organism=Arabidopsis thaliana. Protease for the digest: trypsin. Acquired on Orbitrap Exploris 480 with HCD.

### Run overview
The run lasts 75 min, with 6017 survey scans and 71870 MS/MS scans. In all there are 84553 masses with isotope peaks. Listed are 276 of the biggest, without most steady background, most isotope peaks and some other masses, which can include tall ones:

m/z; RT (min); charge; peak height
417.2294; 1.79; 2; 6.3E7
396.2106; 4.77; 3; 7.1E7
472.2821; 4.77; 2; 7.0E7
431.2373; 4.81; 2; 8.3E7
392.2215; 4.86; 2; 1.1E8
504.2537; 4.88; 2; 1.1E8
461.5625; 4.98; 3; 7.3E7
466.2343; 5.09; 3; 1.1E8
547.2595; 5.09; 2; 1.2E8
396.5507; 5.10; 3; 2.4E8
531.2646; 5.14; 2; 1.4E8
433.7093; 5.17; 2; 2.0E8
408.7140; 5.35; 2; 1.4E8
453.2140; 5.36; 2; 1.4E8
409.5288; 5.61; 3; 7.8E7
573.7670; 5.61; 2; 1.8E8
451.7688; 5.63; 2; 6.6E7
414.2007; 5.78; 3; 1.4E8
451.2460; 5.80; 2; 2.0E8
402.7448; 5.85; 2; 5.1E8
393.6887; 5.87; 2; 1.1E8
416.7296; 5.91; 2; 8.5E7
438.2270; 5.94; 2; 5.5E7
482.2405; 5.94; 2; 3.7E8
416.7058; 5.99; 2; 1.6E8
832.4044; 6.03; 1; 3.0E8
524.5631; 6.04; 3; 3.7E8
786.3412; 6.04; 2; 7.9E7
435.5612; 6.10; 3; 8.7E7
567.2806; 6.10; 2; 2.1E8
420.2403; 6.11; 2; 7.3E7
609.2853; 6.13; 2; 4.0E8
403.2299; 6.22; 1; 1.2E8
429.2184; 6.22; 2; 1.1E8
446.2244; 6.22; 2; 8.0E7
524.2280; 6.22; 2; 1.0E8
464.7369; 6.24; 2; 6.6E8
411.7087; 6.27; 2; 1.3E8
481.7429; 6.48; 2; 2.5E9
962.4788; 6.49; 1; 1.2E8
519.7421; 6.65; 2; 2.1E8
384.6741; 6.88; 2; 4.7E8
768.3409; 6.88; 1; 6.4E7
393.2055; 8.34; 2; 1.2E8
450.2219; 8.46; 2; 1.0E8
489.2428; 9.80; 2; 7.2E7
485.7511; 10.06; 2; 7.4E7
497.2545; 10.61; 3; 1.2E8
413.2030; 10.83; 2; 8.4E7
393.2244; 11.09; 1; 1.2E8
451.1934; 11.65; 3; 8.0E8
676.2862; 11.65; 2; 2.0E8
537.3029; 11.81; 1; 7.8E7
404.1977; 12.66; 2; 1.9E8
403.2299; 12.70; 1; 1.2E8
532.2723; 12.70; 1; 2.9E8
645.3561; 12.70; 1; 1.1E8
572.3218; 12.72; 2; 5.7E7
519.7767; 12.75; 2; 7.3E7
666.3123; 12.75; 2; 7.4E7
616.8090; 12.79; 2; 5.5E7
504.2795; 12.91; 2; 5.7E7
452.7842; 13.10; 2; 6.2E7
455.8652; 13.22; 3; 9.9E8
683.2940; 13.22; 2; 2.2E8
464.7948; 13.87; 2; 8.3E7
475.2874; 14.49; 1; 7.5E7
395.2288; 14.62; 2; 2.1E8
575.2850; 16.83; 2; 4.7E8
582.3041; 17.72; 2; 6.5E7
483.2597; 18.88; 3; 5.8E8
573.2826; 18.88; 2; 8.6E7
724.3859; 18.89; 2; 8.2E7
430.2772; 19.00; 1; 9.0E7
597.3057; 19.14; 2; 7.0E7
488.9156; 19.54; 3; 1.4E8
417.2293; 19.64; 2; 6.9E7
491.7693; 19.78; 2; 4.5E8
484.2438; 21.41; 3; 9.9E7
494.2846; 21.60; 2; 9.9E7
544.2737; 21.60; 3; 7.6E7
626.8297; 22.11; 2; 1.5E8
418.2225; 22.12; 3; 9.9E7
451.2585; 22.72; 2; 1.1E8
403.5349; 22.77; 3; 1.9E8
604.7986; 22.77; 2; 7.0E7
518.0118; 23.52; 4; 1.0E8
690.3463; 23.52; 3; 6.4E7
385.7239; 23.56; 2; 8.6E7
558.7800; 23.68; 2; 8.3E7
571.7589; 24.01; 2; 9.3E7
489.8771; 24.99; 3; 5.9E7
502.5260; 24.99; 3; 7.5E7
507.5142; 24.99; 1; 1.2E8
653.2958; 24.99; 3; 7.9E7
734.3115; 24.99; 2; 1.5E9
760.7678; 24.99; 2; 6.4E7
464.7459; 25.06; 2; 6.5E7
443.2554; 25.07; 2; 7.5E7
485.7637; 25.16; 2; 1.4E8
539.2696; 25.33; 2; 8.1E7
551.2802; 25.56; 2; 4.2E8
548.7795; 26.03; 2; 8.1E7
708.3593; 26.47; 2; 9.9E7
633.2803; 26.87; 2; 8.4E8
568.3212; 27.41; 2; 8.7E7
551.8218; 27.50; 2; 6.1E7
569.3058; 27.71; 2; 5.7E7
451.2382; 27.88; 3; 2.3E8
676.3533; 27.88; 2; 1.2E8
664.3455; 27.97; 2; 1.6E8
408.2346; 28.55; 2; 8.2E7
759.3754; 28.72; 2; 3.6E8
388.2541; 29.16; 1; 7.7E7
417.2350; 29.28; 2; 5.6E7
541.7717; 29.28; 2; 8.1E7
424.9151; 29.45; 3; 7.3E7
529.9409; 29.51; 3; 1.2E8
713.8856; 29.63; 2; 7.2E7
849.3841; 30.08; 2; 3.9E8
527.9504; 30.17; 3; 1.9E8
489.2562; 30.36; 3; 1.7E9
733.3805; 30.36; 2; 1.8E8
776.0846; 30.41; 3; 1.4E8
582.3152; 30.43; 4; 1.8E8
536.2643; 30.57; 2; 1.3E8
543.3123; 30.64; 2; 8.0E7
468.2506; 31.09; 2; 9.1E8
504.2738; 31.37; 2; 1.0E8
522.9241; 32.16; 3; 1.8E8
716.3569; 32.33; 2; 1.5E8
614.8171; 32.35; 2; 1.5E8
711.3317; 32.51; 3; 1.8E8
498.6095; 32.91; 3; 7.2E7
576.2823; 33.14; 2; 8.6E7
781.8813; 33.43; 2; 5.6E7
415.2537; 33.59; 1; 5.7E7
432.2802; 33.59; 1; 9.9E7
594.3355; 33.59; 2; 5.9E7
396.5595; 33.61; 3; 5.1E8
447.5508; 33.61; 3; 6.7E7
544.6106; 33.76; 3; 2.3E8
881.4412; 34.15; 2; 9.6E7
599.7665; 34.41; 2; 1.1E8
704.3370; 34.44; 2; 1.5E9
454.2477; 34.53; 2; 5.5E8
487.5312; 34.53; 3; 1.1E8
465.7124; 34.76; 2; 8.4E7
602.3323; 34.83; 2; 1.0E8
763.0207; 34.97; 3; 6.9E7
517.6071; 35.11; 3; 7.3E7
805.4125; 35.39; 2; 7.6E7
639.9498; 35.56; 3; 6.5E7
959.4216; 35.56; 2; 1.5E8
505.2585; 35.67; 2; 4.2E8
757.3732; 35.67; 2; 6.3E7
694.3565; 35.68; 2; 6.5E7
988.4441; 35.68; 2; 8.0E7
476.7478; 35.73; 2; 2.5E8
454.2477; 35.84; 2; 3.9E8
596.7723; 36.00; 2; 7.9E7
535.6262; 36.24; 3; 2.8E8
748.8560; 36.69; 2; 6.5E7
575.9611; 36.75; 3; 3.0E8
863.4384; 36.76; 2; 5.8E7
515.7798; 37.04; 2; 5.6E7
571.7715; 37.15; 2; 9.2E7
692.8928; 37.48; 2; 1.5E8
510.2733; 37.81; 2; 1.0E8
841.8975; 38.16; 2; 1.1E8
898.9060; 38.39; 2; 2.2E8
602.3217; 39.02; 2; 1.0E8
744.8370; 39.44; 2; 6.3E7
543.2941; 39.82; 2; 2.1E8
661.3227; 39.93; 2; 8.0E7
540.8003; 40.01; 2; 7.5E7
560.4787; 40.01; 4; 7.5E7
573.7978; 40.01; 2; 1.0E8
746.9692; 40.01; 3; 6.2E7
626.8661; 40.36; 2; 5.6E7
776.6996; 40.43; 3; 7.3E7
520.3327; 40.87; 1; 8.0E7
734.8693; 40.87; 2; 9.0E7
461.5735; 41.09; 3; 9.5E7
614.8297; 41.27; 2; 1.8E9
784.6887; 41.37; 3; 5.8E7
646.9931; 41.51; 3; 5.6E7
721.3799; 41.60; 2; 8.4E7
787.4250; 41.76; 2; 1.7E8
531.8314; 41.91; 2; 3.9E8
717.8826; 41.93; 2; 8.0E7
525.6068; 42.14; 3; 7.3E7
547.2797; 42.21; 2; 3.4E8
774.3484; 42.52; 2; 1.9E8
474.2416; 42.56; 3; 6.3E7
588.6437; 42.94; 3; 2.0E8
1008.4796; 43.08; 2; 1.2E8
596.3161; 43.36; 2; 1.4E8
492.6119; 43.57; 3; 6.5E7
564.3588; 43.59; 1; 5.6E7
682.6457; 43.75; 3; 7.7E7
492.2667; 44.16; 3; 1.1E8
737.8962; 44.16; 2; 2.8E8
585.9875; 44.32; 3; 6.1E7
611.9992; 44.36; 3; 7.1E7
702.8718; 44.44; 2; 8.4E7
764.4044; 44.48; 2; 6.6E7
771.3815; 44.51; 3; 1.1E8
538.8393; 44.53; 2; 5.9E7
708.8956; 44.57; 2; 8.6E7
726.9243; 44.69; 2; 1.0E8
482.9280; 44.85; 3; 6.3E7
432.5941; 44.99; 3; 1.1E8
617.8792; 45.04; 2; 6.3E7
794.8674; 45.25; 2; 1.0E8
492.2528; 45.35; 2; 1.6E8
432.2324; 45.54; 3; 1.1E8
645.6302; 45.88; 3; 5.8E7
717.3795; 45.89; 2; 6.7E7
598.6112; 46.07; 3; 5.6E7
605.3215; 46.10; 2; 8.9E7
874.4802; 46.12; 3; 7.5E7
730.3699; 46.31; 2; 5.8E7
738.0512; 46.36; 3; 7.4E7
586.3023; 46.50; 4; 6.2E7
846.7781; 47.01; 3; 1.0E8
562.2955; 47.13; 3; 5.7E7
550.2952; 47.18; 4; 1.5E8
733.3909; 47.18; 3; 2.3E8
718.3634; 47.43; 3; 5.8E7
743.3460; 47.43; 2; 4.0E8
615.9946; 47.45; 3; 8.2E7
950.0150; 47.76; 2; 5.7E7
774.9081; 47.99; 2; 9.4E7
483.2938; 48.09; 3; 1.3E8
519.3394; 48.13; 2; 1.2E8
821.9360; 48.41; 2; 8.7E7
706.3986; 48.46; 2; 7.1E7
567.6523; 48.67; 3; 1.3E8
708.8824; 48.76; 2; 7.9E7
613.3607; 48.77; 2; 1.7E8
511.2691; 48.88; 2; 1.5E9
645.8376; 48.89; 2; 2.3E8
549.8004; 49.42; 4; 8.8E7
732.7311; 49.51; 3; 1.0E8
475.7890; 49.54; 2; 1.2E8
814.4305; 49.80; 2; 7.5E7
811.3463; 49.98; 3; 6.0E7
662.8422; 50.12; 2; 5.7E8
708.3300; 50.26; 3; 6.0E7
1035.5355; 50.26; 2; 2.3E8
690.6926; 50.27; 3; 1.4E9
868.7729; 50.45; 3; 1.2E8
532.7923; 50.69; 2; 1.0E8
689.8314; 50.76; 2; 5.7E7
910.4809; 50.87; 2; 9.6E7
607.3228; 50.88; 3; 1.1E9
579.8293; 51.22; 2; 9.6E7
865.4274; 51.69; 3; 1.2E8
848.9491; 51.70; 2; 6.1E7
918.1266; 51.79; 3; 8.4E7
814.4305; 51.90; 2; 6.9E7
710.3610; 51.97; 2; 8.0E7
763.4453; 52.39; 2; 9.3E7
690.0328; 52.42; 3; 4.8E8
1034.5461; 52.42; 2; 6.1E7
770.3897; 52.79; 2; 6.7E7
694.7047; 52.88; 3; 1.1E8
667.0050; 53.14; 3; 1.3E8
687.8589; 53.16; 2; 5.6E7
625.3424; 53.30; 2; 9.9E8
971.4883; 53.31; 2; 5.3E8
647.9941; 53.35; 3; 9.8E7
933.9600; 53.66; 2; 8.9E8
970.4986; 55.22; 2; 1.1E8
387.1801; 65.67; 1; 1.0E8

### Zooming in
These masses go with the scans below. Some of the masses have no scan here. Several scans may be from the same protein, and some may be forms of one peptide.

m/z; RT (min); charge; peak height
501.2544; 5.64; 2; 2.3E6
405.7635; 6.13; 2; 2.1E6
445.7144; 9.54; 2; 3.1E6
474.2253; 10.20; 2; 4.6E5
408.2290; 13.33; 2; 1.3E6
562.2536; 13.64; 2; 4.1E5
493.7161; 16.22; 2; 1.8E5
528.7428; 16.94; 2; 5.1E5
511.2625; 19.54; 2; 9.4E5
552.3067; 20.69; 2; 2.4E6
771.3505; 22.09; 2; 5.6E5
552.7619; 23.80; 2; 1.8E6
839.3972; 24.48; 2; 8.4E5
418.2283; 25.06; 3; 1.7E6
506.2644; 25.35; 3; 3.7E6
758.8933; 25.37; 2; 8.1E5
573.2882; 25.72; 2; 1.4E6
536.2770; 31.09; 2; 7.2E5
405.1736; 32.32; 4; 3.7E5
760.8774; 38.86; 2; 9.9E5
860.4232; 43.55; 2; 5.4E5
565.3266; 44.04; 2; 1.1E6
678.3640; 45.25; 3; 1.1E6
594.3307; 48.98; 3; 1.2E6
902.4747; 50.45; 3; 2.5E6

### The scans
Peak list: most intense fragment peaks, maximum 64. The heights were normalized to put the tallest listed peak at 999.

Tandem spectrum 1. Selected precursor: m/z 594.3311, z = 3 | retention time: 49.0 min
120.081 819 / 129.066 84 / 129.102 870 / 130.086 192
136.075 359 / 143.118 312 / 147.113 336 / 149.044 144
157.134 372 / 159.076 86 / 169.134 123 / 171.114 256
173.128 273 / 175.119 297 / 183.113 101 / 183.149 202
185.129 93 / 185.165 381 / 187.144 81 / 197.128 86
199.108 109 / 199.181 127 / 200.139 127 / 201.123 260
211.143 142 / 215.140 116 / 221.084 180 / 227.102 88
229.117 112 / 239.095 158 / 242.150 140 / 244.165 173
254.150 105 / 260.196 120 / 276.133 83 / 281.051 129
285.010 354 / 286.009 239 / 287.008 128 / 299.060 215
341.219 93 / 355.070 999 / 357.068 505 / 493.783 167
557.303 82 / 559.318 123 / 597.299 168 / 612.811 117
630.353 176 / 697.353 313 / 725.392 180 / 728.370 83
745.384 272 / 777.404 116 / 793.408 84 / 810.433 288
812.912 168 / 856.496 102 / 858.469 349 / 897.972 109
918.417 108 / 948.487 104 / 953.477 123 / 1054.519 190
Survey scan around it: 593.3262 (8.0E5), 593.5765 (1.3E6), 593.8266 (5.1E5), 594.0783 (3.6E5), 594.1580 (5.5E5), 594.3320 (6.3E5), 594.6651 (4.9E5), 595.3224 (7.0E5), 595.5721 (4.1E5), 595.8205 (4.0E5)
Best candidate: DLKPENLLLDAQGNLK
Confidence in the match: firm
Source protein: non-specific serine/threonine protein kinase (AT9943_LOCUS19735, A0A7G2FA97)
Annotation:
129.102  y1-H2O
130.086  y1-NH3
147.113  y1
201.123  a2
229.117  b2
260.196  y2
559.318  y5
630.353  y6
697.353  b6
745.384  y7
793.408  b7-NH3
810.433  b7
858.469  y8

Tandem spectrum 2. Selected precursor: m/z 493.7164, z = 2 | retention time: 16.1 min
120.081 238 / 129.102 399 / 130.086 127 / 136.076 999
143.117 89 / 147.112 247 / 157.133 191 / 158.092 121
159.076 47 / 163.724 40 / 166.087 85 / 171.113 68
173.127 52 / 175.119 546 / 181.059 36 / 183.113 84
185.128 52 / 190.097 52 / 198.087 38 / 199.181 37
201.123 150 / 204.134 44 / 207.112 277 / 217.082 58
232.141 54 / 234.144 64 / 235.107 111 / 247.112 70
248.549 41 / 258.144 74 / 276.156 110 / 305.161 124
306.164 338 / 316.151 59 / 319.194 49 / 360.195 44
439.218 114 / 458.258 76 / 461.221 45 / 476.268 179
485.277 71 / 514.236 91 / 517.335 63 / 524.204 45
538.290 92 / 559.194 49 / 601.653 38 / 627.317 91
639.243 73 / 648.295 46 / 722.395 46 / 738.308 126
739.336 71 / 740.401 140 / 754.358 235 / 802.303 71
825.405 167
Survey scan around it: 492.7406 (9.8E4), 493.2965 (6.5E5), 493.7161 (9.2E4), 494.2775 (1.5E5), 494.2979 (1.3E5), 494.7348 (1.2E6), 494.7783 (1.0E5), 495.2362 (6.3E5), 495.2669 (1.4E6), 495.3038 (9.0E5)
Best candidate: ALYDDM[+15.9949]SR
Confidence in the match: good
Source protein: mRNA, clone: RAFL21-92-L18 (Q681W8)
Annotation:
136.076  imm Y
157.133  a2
158.092  y1-NH3
175.119  y1
185.128  b2
524.204  y4
639.243  y5
738.308  y6-CH4SO
802.303  y6

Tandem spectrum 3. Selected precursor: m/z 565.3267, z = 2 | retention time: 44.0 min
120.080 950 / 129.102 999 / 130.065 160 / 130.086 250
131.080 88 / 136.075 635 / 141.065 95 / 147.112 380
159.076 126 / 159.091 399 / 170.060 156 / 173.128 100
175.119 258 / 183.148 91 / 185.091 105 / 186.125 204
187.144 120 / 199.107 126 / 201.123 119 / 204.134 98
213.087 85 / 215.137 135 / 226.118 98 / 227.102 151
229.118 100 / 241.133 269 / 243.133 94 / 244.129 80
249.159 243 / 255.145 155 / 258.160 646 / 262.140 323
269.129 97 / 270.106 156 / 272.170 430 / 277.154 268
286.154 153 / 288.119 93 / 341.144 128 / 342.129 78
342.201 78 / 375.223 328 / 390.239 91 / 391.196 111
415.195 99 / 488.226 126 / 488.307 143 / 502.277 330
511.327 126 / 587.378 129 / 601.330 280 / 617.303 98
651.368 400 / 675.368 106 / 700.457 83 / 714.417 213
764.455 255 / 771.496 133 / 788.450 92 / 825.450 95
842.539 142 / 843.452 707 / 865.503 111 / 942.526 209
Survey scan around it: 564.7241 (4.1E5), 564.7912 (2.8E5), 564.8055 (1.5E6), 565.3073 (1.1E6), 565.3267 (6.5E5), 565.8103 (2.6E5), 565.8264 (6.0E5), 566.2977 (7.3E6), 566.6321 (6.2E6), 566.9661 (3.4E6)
Best candidate: ASEAAILEVVK
Confidence in the match: good
Source protein: Phosphatase IMPL1, chloroplastic (IMPL1, Q94F00)
Annotation:
129.102  y1-H2O
130.086  y1-NH3
131.080  a2
141.065  b2-H2O
147.112  y1
159.076  b2
270.106  b3-H2O
288.119  b3
341.144  b4-H2O
587.378  y5
700.457  y6
771.496  y7
842.539  y8
Further peaks fit a co-eluting peptide: FKDPENTTLYILDK/3 at m/z 566.30, with y2 262.140, y3 375.223, b3 391.196, y4 488.307, y5 651.368, y6 764.455, y7 865.503

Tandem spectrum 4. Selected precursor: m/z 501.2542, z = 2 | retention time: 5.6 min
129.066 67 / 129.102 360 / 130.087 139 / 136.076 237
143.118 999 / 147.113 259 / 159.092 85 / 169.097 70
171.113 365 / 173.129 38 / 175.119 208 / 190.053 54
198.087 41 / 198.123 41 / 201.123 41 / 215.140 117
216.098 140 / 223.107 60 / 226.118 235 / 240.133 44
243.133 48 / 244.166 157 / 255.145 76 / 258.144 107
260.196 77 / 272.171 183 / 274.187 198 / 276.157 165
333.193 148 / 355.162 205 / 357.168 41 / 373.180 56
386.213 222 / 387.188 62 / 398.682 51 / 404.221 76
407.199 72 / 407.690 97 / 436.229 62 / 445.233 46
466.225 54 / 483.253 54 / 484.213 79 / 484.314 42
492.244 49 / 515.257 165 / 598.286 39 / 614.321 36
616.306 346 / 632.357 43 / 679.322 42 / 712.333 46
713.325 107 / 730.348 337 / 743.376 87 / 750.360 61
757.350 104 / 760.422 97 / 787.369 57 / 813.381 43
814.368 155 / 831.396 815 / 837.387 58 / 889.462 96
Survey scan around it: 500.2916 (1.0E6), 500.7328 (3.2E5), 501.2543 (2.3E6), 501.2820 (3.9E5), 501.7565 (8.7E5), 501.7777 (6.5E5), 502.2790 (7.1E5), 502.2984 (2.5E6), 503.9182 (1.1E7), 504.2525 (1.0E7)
Best candidate: AVTNTENPR
Confidence in the match: firm
Source protein: Protein DOWNY MILDEW RESISTANCE 6 (DMR6, Q9FLV0)
Annotation:
143.118  a2
171.113  b2
173.129  int VT-CO
175.119  y1
198.087  int TN-H2O
201.123  int VT
216.098  int TN
244.166  a3
255.145  y2-NH3
272.171  y2
357.168  y6-NH3²⁺
386.213  y3
407.199  y7-H2O²⁺
407.690  y7-NH3²⁺
492.244  precursor-H2O²⁺
515.257  y4
598.286  b6-H2O
712.333  b7-H2O
713.325  y6-NH3
813.381  y7-H2O
814.368  y7-NH3
831.396  y7

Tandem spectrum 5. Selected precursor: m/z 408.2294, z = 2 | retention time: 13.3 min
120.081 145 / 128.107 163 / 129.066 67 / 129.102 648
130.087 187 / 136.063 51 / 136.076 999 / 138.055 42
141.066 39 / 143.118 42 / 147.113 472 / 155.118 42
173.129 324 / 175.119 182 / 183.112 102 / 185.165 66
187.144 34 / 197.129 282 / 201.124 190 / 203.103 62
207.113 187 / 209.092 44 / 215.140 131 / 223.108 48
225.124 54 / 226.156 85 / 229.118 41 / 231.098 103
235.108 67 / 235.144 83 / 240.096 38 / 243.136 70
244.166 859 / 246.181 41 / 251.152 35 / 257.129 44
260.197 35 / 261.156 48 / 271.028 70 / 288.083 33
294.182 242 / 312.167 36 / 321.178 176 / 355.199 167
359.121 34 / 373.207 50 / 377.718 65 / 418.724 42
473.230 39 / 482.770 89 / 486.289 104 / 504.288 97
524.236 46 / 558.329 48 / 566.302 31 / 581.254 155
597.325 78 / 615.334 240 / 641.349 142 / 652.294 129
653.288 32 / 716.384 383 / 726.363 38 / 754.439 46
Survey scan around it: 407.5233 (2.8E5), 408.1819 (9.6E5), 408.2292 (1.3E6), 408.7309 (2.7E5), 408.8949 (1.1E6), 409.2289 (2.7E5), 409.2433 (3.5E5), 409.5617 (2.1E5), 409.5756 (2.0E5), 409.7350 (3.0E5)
Best candidate: VTEIEPK
Confidence in the match: firm
Source protein: UMP-CMP kinase 3 (UMK3, O04905)
Annotation:
129.102  y1-H2O
130.087  y1-NH3
147.113  y1
173.129  a2
183.112  b2-H2O
201.124  b2
226.156  y2-H2O
244.166  y2
355.199  y3-H2O
373.207  y3
486.289  y4
597.325  y5-H2O
615.334  y5
716.384  y6

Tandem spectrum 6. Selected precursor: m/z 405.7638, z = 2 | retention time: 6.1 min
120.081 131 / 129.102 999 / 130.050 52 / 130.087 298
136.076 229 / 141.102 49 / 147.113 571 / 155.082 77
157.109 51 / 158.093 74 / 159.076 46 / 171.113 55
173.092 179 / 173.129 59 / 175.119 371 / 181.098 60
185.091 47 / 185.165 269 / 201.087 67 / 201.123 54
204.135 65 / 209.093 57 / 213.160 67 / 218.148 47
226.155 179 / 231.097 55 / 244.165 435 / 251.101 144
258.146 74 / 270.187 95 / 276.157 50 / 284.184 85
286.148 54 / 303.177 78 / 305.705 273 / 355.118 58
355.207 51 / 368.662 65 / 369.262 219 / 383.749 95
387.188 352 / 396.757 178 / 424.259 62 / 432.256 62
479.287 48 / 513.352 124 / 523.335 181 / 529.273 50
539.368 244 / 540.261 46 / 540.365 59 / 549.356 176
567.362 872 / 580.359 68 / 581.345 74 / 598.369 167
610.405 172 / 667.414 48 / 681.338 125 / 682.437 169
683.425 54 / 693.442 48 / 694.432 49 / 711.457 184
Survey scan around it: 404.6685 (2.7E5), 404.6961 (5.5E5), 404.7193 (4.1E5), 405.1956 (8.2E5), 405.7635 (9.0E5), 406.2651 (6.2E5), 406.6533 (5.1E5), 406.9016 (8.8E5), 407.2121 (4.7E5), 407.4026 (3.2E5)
Best candidate: VIRPTPK
Confidence in the match: good
Source protein: At2g25510/F13B15.17 (Q9SKJ8)
Annotation:
129.102  y1-H2O
130.087  y1-NH3
147.113  y1
185.165  a2
213.160  b2
226.155  y2-H2O
244.165  y2
284.184  b5²⁺
355.207  int RPT
369.262  b3
396.757  precursor-H2O²⁺
424.259  y4-H2O
539.368  a5
549.356  b5-H2O
567.362  b5
580.359  y5-H2O
581.345  y5-NH3
598.369  y5
693.442  y6-H2O
694.432  y6-NH3
711.457  y6

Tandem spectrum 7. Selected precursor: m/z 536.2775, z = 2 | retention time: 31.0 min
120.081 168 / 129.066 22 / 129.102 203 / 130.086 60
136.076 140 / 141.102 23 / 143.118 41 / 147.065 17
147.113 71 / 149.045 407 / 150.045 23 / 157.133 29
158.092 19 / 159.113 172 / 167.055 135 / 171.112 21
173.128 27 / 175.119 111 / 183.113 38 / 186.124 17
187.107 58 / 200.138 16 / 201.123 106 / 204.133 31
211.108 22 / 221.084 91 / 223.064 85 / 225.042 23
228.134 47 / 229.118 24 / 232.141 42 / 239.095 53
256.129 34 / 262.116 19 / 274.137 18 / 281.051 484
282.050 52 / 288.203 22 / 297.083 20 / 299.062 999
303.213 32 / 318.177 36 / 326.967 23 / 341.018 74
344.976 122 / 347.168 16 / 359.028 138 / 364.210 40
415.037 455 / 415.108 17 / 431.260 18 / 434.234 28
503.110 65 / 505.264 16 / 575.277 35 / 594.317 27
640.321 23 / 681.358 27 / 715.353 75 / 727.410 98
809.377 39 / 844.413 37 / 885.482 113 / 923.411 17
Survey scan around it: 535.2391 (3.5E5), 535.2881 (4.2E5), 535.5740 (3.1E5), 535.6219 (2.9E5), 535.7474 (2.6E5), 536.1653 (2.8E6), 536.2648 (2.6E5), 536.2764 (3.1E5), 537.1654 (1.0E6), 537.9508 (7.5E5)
Best candidate: LNYSYLNGK
Confidence in the match: good
Source protein: Polyadenylate-binding protein 4 (PAB4, O22173)
Annotation:
129.102  y1-H2O
130.086  y1-NH3
136.076  imm Y
147.113  y1
186.124  y2-H2O
187.107  y2-NH3
200.138  a2
204.133  y2
211.108  b2-NH3
228.134  b2
318.177  y3
431.260  y4
594.317  y5
681.358  y6
844.413  y7

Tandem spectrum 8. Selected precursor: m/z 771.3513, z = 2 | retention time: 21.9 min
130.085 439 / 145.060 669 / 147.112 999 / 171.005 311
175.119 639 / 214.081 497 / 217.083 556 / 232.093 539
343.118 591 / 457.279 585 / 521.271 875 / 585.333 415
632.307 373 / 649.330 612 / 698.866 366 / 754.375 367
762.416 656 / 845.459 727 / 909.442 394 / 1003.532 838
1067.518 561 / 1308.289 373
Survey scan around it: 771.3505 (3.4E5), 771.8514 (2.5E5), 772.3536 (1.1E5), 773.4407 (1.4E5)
Best candidate: SGSENGTM[+15.9949]IQNM[+15.9949]IK
Confidence in the match: firm
Source protein: UMP-CMP kinase 3 (UMK3, O04905)
Annotation:
130.085  y1-NH3
145.060  b2
147.112  y1
214.081  b3-H2O
217.083  int SE
232.093  b3
343.118  b4-H2O
521.271  y4
585.333  y5-CH4SO
632.307  y5-NH3
649.330  y5
762.416  y6
909.442  y7
1067.518  y9

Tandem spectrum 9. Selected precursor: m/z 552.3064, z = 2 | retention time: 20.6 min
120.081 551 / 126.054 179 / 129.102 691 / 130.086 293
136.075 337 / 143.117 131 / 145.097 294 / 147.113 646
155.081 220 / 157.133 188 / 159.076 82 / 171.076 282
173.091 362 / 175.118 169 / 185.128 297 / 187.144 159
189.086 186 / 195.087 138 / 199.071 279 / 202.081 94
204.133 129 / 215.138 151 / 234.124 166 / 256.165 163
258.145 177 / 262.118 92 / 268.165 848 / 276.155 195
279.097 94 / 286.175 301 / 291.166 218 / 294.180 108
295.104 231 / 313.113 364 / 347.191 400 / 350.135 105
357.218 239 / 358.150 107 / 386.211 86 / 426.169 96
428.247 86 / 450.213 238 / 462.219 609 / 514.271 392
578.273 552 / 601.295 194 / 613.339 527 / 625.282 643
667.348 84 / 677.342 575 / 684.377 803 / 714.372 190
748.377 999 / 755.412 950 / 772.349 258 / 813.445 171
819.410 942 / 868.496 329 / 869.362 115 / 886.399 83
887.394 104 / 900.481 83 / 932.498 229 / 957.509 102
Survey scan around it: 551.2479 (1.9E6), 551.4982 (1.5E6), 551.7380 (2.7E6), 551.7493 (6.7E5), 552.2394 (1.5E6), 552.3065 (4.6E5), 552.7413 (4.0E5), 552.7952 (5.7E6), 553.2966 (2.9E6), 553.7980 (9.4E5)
Best candidate: SIREDIVSGK
Confidence in the match: good
Source protein: Peptidyl-prolyl cis-trans isomerase Pin1 (PIN1, Q9SL42)
Annotation:
129.102  y1-H2O
130.086  y1-NH3
147.113  y1
204.133  y2
291.166  y3
357.218  b3
601.295  b5
714.372  b6
813.445  b7
900.481  b8
957.509  b9
Further peaks fit a co-eluting peptide: ATLAAVQQM[+15.9949]R/2 at m/z 552.80, with b2 173.091, y1 175.118, b3 286.175, b5 428.247, y3 450.213, y4 578.273, y5 677.342, y6 748.377, y7 819.410, y8 932.498

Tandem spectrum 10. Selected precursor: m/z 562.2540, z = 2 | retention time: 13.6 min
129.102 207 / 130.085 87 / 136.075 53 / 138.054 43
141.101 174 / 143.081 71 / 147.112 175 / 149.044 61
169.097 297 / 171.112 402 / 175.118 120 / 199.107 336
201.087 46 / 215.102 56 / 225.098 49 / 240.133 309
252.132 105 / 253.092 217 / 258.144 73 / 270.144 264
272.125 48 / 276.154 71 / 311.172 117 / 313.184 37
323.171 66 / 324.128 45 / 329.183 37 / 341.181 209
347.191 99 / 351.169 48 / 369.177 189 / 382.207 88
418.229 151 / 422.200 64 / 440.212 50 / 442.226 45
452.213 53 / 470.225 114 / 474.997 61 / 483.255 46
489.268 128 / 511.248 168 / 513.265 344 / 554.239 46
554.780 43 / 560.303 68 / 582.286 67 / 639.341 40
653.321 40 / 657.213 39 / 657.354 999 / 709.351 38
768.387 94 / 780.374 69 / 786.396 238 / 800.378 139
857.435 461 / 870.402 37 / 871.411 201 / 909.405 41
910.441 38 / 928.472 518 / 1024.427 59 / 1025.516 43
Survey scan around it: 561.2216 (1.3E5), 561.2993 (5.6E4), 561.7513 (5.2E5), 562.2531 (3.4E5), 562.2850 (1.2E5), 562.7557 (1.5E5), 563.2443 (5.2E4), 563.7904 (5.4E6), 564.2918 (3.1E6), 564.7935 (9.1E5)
Best candidate: VDENAYEQR
Confidence in the match: fair
Competing matches: EAPYEDAAEK isolated at M+1 - speculative
Source protein: Polyketide cyclase / dehydrase and lipid transport protein (DL4860W, F4JP95), if the peptide is right
Annotation, taking the likeliest candidate:
136.075  imm Y
175.118  y1
215.102  b2
780.374  y6
909.405  y7
1024.427  y8

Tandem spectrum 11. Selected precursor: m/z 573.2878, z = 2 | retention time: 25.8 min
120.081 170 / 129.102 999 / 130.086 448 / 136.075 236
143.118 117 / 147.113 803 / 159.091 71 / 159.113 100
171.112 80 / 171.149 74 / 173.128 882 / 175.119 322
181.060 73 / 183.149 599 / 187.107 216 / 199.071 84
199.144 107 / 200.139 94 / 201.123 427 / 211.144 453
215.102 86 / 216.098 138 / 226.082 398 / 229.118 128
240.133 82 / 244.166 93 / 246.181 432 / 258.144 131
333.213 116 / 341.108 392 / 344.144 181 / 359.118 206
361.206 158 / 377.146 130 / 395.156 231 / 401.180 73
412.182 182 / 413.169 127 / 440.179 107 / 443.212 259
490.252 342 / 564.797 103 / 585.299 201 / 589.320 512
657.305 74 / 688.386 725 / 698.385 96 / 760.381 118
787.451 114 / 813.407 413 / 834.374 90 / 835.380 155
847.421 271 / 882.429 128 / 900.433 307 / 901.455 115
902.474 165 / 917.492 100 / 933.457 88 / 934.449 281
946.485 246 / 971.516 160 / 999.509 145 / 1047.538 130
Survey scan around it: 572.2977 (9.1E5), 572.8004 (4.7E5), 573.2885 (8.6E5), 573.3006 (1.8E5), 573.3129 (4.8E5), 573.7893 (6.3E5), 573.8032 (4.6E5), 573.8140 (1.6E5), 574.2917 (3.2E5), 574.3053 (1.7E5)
Best candidate: ENDVVVEDVK
Confidence in the match: firm
Source protein: Nascent polypeptide-associated complex subunit alpha-like protein 4 (At4g10480, Q9SZY1)
Annotation:
129.102  y1-H2O
130.086  y1-NH3
147.113  y1
216.098  a2
226.082  b2-H2O
246.181  y2
341.108  b3-H2O
344.144  int VED
359.118  b3
361.206  y3
440.179  b4-H2O
443.212  int VVED
490.252  y4
589.320  y5
688.386  y6
787.451  y7
902.474  y8
999.509  y9-NH3
Further peaks fit a co-eluting peptide: REDLALDSVK/2 at m/z 573.31, with y3 333.213, b3 401.180, b5 585.299, b6 698.385, b7 813.407

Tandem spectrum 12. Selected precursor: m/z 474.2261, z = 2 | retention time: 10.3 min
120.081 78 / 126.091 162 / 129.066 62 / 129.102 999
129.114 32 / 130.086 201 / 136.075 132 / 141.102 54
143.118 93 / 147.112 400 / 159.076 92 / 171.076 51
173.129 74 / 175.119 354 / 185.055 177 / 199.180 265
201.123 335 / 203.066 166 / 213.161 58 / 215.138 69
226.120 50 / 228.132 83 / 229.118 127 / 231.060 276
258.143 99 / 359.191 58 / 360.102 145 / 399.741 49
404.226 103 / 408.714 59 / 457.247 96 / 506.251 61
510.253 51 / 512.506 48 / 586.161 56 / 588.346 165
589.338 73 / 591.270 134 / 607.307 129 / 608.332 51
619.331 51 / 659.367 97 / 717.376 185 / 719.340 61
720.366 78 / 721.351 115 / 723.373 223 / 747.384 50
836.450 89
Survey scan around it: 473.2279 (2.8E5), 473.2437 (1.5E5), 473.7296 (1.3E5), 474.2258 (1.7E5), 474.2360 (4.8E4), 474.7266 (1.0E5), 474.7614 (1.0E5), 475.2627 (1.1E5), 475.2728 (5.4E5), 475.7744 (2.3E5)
Best candidate: DDEIATQR
Confidence in the match: tentative
Source protein: Beta-glucosidase 8 (BGLU8, Q67XN2) (or a close relative), if the peptide is right
Annotation:
129.114  imm R
175.119  y1
203.066  a2
231.060  b2
359.191  y6²⁺
360.102  b3
404.226  y3
457.247  y4-H2O
588.346  y5
717.376  y6

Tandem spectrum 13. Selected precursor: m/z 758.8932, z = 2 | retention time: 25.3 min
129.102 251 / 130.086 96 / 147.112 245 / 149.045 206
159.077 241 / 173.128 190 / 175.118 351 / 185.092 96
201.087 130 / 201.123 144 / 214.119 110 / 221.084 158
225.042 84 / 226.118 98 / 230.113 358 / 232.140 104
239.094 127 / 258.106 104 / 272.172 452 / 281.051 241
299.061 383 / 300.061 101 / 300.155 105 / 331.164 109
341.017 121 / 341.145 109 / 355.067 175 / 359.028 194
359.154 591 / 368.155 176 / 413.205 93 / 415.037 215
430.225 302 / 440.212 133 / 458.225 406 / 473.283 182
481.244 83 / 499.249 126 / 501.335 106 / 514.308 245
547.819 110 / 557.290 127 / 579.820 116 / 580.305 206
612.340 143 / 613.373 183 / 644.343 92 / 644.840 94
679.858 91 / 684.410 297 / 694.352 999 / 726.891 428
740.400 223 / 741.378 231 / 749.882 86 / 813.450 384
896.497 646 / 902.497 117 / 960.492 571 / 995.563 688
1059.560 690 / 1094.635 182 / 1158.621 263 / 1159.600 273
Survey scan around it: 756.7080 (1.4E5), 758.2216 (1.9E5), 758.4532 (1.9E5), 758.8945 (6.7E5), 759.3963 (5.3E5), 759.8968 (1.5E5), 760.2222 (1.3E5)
Best candidate: TGAEVVM[+15.9949]EAVNKPR
Confidence in the match: firm
Source protein: Phosphatase IMPL1, chloroplastic (IMPL1, Q94F00)
Annotation:
159.077  b2
175.118  y1
230.113  b3
258.106  int GAE
272.172  y2
300.155  int AEV
341.145  b4-H2O
359.154  b4
440.212  b5-H2O
458.225  b5
514.308  y4
547.819  y10-CH4SO²⁺
557.290  b6
579.820  y10²⁺
612.340  y11-CH4SO²⁺
613.373  y5
644.343  y11²⁺
644.840  y11²⁺ iso1
679.858  y12²⁺
684.410  y6
726.891  precursor-CH4SO²⁺
749.882  precursor-H2O²⁺
813.450  y7
896.497  y8-CH4SO
960.492  y8
995.563  y9-CH4SO
1059.560  y9
1094.635  y10-CH4SO
1158.621  y10

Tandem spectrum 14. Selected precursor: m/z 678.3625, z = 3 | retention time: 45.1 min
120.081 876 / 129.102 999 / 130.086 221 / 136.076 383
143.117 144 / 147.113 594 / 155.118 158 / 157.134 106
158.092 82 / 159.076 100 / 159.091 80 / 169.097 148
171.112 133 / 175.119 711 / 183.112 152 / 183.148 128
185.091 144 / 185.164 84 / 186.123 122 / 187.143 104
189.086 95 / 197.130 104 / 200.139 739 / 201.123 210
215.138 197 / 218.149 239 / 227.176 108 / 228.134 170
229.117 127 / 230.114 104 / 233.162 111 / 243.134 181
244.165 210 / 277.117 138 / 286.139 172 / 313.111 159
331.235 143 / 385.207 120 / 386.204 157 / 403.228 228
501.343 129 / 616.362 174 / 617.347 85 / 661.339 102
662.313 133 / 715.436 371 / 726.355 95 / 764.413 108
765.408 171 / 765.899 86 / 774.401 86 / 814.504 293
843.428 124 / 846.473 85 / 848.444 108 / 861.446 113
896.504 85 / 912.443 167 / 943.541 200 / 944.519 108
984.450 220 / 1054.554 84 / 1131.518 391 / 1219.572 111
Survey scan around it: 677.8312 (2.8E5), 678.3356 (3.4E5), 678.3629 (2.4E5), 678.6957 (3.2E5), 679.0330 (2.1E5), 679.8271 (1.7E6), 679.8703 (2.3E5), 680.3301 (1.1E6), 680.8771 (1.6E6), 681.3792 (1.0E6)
Best candidate: TKDLGGTSTTQEVVDAVIAK
Confidence in the match: good
Source protein: Isocitrate dehydrogenase [NAD] regulatory subunit 1, mitochondrial (IDH1, Q8LFC0)
Annotation:
129.102  y1-H2O
130.086  y1-NH3
147.113  y1
200.139  y2-H2O
201.123  y2-NH3
218.149  y2
228.134  int LGG
286.139  int DLG
331.235  y3
385.207  int VVDA
501.343  y5
616.362  y6
715.436  y7
814.504  y8
843.428  b9-H2O
861.446  b9
943.541  y9
1219.572  b12

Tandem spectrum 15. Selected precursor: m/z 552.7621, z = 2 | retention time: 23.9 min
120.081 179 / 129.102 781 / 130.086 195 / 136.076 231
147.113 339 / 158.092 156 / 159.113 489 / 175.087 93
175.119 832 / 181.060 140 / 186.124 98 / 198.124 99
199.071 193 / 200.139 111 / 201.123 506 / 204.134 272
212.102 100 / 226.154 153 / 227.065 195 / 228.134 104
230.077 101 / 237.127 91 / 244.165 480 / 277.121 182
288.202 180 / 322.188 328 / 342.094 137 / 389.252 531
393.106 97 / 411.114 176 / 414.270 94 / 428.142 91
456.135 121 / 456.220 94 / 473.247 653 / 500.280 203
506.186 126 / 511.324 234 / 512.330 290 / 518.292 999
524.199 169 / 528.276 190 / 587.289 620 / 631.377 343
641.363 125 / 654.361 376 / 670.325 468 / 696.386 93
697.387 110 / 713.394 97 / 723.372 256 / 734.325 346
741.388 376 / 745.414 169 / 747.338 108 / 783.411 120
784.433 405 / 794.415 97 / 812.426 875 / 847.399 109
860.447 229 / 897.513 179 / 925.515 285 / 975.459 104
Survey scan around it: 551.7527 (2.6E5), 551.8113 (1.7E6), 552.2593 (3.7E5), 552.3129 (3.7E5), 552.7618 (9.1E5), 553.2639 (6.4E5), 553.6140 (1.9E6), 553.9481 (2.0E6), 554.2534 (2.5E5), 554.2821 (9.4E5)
Best candidate: EDDNIETIR
Confidence in the match: firm
Source protein: UMP-CMP kinase 3 (UMK3, O04905)
Annotation:
158.092  y1-NH3
175.119  y1
227.065  b2-H2O
288.202  y2
342.094  b3-H2O
389.252  y3
456.135  b4-H2O
500.280  y4-H2O
518.292  y4
631.377  y5
745.414  y6
860.447  y7

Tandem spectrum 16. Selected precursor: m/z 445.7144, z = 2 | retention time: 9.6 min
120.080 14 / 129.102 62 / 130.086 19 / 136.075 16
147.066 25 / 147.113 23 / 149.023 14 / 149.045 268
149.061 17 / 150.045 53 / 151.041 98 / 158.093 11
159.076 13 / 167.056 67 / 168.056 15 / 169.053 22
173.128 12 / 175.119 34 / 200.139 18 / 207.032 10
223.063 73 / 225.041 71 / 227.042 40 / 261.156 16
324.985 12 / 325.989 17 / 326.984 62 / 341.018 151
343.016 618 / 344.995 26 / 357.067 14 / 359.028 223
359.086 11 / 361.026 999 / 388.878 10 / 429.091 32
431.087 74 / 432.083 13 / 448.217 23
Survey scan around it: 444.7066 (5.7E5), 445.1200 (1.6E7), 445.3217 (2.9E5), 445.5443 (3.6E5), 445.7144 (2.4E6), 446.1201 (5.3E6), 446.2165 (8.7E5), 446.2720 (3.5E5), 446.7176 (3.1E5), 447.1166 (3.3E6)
Best candidate: no reliable match

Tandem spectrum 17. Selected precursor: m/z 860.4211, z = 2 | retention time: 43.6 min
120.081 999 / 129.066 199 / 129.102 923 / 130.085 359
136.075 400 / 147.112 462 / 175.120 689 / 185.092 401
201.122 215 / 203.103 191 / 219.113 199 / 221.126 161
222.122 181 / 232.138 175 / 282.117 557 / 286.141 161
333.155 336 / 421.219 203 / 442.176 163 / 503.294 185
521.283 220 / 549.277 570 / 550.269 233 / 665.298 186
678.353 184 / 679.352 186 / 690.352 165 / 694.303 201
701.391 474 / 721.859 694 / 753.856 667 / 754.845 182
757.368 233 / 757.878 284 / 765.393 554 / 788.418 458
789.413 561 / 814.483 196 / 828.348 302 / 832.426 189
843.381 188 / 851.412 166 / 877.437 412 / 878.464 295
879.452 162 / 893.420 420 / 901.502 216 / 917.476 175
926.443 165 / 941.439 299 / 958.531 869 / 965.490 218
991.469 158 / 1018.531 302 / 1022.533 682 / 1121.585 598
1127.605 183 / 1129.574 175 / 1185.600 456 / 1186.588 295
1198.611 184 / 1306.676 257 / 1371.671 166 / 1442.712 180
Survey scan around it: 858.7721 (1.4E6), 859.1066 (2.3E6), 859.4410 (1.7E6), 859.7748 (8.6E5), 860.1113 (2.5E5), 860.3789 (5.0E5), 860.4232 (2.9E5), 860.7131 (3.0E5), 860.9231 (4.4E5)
Best candidate: TTFGQYGSISSAVVM[+15.9949]R
Confidence in the match: firm
Source protein: Polyadenylate-binding protein 4 (PAB4, O22173)
Annotation:
120.081  imm F
136.075  imm Y
175.120  y1
185.092  b2-H2O
203.103  b2
333.155  int FGQ
421.219  y3
678.353  y6
701.391  y7-CH4SO
765.393  y7
814.483  y8-CH4SO
851.412  precursor-H2O²⁺
878.464  y8
958.531  y10-CH4SO
965.490  y9
1022.533  y10
1185.600  y11
1306.676  y13-CH4SO

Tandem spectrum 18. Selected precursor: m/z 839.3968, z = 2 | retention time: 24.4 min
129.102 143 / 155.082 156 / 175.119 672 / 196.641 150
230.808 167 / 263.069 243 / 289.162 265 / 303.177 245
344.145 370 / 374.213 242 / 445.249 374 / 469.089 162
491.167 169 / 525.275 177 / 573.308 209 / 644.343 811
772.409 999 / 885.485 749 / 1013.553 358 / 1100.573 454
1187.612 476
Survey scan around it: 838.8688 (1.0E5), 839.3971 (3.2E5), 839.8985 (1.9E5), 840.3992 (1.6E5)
Best candidate: IDDM[+15.9949]SSQLQAQAAQR
Confidence in the match: firm
Source protein: Nascent polypeptide-associated complex subunit alpha-like protein 4 (At4g10480, Q9SZY1)
Annotation:
175.119  y1
263.069  int DM[+15.9949]
303.177  y2
344.145  b3
374.213  y3
445.249  y4
573.308  y5
644.343  y6
772.409  y7
885.485  y8
1013.553  y9
1100.573  y10
1187.612  y11

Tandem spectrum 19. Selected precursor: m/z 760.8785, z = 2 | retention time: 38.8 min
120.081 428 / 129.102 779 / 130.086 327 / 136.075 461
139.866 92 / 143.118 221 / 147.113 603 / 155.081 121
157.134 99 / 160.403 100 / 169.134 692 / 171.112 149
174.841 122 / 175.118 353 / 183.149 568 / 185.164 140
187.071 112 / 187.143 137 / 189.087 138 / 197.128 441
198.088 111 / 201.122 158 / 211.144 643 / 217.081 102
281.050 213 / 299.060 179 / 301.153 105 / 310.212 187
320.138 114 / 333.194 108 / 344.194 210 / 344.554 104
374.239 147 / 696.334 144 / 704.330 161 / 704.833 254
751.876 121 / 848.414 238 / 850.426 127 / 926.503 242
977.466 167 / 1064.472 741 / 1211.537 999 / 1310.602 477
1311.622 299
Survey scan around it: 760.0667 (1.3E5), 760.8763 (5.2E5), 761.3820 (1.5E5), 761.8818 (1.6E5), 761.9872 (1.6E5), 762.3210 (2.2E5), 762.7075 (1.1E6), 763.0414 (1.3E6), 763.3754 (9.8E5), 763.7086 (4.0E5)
Best candidate: LPVFSEEESEQVK
Confidence in the match: firm
Source protein: Beta-glucosidase 8 (BGLU8, Q67XN2) (or a close relative)
Annotation:
120.081  imm F
129.102  y1-H2O
130.086  y1-NH3
147.113  y1
169.134  int PV-CO
183.149  a2
189.087  int SE-CO
197.128  int PV
211.144  b2
217.081  int SE
310.212  b3
344.194  int PVF
374.239  y3
704.330  y12²⁺
704.833  y12²⁺ iso1
751.876  precursor-H2O²⁺
1064.472  y9
1211.537  y10
1310.602  y11

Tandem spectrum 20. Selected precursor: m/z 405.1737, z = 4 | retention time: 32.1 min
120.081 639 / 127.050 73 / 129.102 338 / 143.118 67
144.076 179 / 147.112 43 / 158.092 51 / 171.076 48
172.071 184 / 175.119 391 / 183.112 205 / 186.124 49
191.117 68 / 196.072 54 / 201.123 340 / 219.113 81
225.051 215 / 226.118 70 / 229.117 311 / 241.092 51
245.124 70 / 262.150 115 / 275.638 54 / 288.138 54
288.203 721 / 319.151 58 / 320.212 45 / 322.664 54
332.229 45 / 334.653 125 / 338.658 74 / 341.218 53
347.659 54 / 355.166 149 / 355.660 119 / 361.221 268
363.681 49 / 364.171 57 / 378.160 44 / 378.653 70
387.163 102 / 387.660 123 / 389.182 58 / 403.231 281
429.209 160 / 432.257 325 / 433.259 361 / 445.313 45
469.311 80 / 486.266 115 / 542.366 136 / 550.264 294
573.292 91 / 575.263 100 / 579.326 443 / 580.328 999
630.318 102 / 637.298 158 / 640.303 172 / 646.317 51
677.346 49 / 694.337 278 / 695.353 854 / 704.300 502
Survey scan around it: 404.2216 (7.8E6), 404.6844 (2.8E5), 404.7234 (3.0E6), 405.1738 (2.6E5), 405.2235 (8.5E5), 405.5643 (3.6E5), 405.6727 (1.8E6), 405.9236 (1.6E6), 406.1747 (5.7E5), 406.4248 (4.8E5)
Best candidate: no reliable match

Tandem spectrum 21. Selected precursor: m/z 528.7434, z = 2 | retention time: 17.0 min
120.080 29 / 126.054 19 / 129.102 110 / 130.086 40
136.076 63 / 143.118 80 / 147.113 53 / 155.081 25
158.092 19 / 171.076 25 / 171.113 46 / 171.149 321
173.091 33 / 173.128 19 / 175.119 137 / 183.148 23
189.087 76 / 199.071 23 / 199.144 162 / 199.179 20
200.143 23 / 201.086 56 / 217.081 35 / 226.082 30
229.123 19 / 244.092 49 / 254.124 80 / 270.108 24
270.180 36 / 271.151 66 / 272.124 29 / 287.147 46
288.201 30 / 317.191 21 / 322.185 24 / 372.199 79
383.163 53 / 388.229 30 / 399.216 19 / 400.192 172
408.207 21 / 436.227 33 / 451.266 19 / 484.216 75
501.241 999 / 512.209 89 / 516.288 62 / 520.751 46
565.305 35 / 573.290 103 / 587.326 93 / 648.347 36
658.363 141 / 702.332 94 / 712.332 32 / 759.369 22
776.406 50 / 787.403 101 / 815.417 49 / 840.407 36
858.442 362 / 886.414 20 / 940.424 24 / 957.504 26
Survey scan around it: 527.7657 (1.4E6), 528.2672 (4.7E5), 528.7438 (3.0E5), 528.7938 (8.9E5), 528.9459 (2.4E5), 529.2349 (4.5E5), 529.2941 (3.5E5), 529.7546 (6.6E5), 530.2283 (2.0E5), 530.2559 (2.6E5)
Best candidate: SEQM[+15.9949]NYLR
Confidence in the match: good
Source protein: ESCRT-related protein CHMP1A (CHMP1A, Q8LE58) (or a close relative)
Annotation:
136.076  imm Y
158.092  y1-NH3
175.119  y1
189.087  a2
199.071  b2-H2O
217.081  b2
288.201  y2
451.266  y3
565.305  y4
648.347  y5-CH4SO
712.332  y5
776.406  y6-CH4SO
840.407  y6
Further peaks fit a co-eluting peptide: VVAEAAQAAAR/2 at m/z 528.79, with b2 199.144, b3 270.180, y3 317.191, y4 388.229, y5 516.288, y6 587.326, y7 658.363, y8 787.403, y9 858.442, y10 957.504

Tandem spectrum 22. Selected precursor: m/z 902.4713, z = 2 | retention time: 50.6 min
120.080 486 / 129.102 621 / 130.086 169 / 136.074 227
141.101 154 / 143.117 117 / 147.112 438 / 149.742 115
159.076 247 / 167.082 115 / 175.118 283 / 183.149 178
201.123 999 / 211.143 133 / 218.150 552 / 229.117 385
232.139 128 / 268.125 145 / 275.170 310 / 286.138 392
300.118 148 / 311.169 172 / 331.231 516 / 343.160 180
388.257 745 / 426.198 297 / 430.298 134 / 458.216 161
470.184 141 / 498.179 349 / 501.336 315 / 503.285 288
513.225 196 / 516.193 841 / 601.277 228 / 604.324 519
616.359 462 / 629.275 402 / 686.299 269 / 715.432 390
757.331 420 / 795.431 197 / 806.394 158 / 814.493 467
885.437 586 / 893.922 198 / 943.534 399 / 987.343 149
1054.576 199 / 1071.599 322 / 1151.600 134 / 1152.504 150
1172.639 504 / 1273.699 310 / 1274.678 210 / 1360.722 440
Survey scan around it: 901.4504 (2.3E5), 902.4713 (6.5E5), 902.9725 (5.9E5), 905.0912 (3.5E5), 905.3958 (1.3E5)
Compared with scan 14, this peptide measures about 229.14 Da lighter. Shared peaks include that scan's y1, y2, y3, y5, y6, y7, y8 and y9.
Best candidate: DLGGTSTTQEVVDAVIAK
Confidence in the match: firm
Source protein: Isocitrate dehydrogenase [NAD] regulatory subunit 1, mitochondrial (IDH1, Q8LFC0)
Annotation:
129.102  y1-H2O
130.086  y1-NH3
147.112  y1
159.076  int GT
201.123  a2
218.150  y2
229.117  b2
268.125  b3-H2O
286.138  b3
331.231  y3
343.160  b4
426.198  b5-H2O
430.298  y4
501.336  y5
513.225  b6-H2O
616.359  y6
715.432  y7
814.493  y8
943.534  y9
1054.576  y10-NH3
1071.599  y10
1172.639  y11
1273.699  y12
1360.722  y13

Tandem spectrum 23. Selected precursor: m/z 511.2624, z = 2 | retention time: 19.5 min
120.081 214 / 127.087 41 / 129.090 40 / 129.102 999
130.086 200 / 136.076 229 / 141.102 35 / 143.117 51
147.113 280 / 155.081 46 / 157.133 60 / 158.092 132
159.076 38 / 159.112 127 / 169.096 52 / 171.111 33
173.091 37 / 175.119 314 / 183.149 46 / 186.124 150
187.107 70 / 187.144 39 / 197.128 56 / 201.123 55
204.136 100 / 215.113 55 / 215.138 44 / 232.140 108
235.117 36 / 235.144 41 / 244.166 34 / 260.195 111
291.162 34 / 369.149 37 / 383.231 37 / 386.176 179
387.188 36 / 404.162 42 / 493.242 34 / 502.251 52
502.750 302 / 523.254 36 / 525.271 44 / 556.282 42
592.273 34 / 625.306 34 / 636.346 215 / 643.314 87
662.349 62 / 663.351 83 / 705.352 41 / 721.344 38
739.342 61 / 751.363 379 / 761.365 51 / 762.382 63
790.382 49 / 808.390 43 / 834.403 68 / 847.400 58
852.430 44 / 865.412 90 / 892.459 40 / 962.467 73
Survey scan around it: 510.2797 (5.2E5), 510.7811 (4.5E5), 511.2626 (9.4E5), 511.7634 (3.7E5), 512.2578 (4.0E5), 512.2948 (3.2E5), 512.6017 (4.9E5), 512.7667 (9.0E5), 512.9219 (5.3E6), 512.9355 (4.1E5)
Best candidate: RGGDLGSFGR
Confidence in the match: firm
Source protein: Peptidyl-prolyl cis-trans isomerase Pin1 (PIN1, Q9SL42)
Annotation:
120.081  imm F
158.092  y1-NH3
175.119  y1
215.113  y2-NH3
232.140  y2
369.149  b4-NH3
386.176  b4
502.251  precursor-H2O²⁺
502.750  precursor-NH3²⁺
523.254  y5
556.282  b6
625.306  b7-H2O
636.346  y6
643.314  b7
751.363  y7
762.382  a8
790.382  b8
808.390  y8
847.400  b9
865.412  y9

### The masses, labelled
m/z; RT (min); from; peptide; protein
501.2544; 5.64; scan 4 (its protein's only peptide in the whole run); AVTNTENPR; DMR6 (rests on one peptide)
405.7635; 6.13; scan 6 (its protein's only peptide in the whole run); VIRPTPK; At2g25510/F13B15.17 (Q9SKJ8) (rests on one peptide)
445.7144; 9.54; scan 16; unassigned; -
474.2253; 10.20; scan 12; DDEIATQR (only a guess); BGLU8 (or a close relative), if the peptide is right
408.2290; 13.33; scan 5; VTEIEPK; UMK3
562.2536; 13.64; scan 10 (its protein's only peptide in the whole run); VDENAYEQR (uncertain); Polyketide cyclase / dehydrase and lipid transport protein (F4JP95), if the peptide is right (rests on one peptide)
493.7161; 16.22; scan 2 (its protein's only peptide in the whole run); ALYDDM[+15.9949]SR; mRNA, clone: RAFL21-92-L18 (Q681W8) (rests on one peptide)
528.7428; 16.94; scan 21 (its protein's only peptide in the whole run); SEQM[+15.9949]NYLR; CHMP1A (or a close relative) (rests on one peptide)
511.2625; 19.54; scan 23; RGGDLGSFGR; PIN1
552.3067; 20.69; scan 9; SIREDIVSGK; PIN1
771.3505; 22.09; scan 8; SGSENGTM[+15.9949]IQNM[+15.9949]IK; UMK3
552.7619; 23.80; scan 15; EDDNIETIR; UMK3
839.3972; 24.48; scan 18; IDDM[+15.9949]SSQLQAQAAQR; At4g10480
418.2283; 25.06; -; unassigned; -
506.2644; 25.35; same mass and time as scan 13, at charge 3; TGAEVVM[+15.9949]EAVNKPR; IMPL1
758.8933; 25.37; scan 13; TGAEVVM[+15.9949]EAVNKPR; IMPL1
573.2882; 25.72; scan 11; ENDVVVEDVK; At4g10480
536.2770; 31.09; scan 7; LNYSYLNGK; PAB4
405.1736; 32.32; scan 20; unassigned; -
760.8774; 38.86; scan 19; LPVFSEEESEQVK; BGLU8 (or a close relative)
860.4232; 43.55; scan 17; TTFGQYGSISSAVVM[+15.9949]R; PAB4
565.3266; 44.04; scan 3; ASEAAILEVVK; IMPL1
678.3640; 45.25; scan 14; TKDLGGTSTTQEVVDAVIAK; IDH1
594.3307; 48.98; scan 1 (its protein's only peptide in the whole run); DLKPENLLLDAQGNLK; non-specific serine/threonine protein kinase (A0A7G2FA97) (rests on one peptide)
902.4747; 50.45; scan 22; DLGGTSTTQEVVDAVIAK; IDH1

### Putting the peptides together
- Scans 3 and 13: 2 peptides of Phosphatase IMPL1, chloroplastic (IMPL1, Q94F00). These scans cover residues 97-110 and 127-137 of its 371 residues.
- Scans 5, 8 and 15: 3 peptides of UMP-CMP kinase 3 (UMK3, O04905). These scans cover residues 55-68, 112-118 and 142-150 of its 202 residues.
- Scans 7 and 17: 2 peptides of Polyadenylate-binding protein 4 (PAB4, O22173). These scans cover residues 107-115 and 243-258 of its 662 residues.
- Scans 9 and 23: 2 peptides of Peptidyl-prolyl cis-trans isomerase Pin1 (PIN1, Q9SL42). These scans cover residues 47-56 and 74-83 of its 119 residues.
- Scans 11 and 18: 2 peptides of Nascent polypeptide-associated complex subunit alpha-like protein 4 (At4g10480, Q9SZY1). These scans cover residues 27-36 and 123-137 of its 212 residues.
- Scans 14 and 22: 2 peptides of Isocitrate dehydrogenase [NAD] regulatory subunit 1, mitochondrial (IDH1, Q8LFC0). These scans cover residues 346-365 of its 367 residues.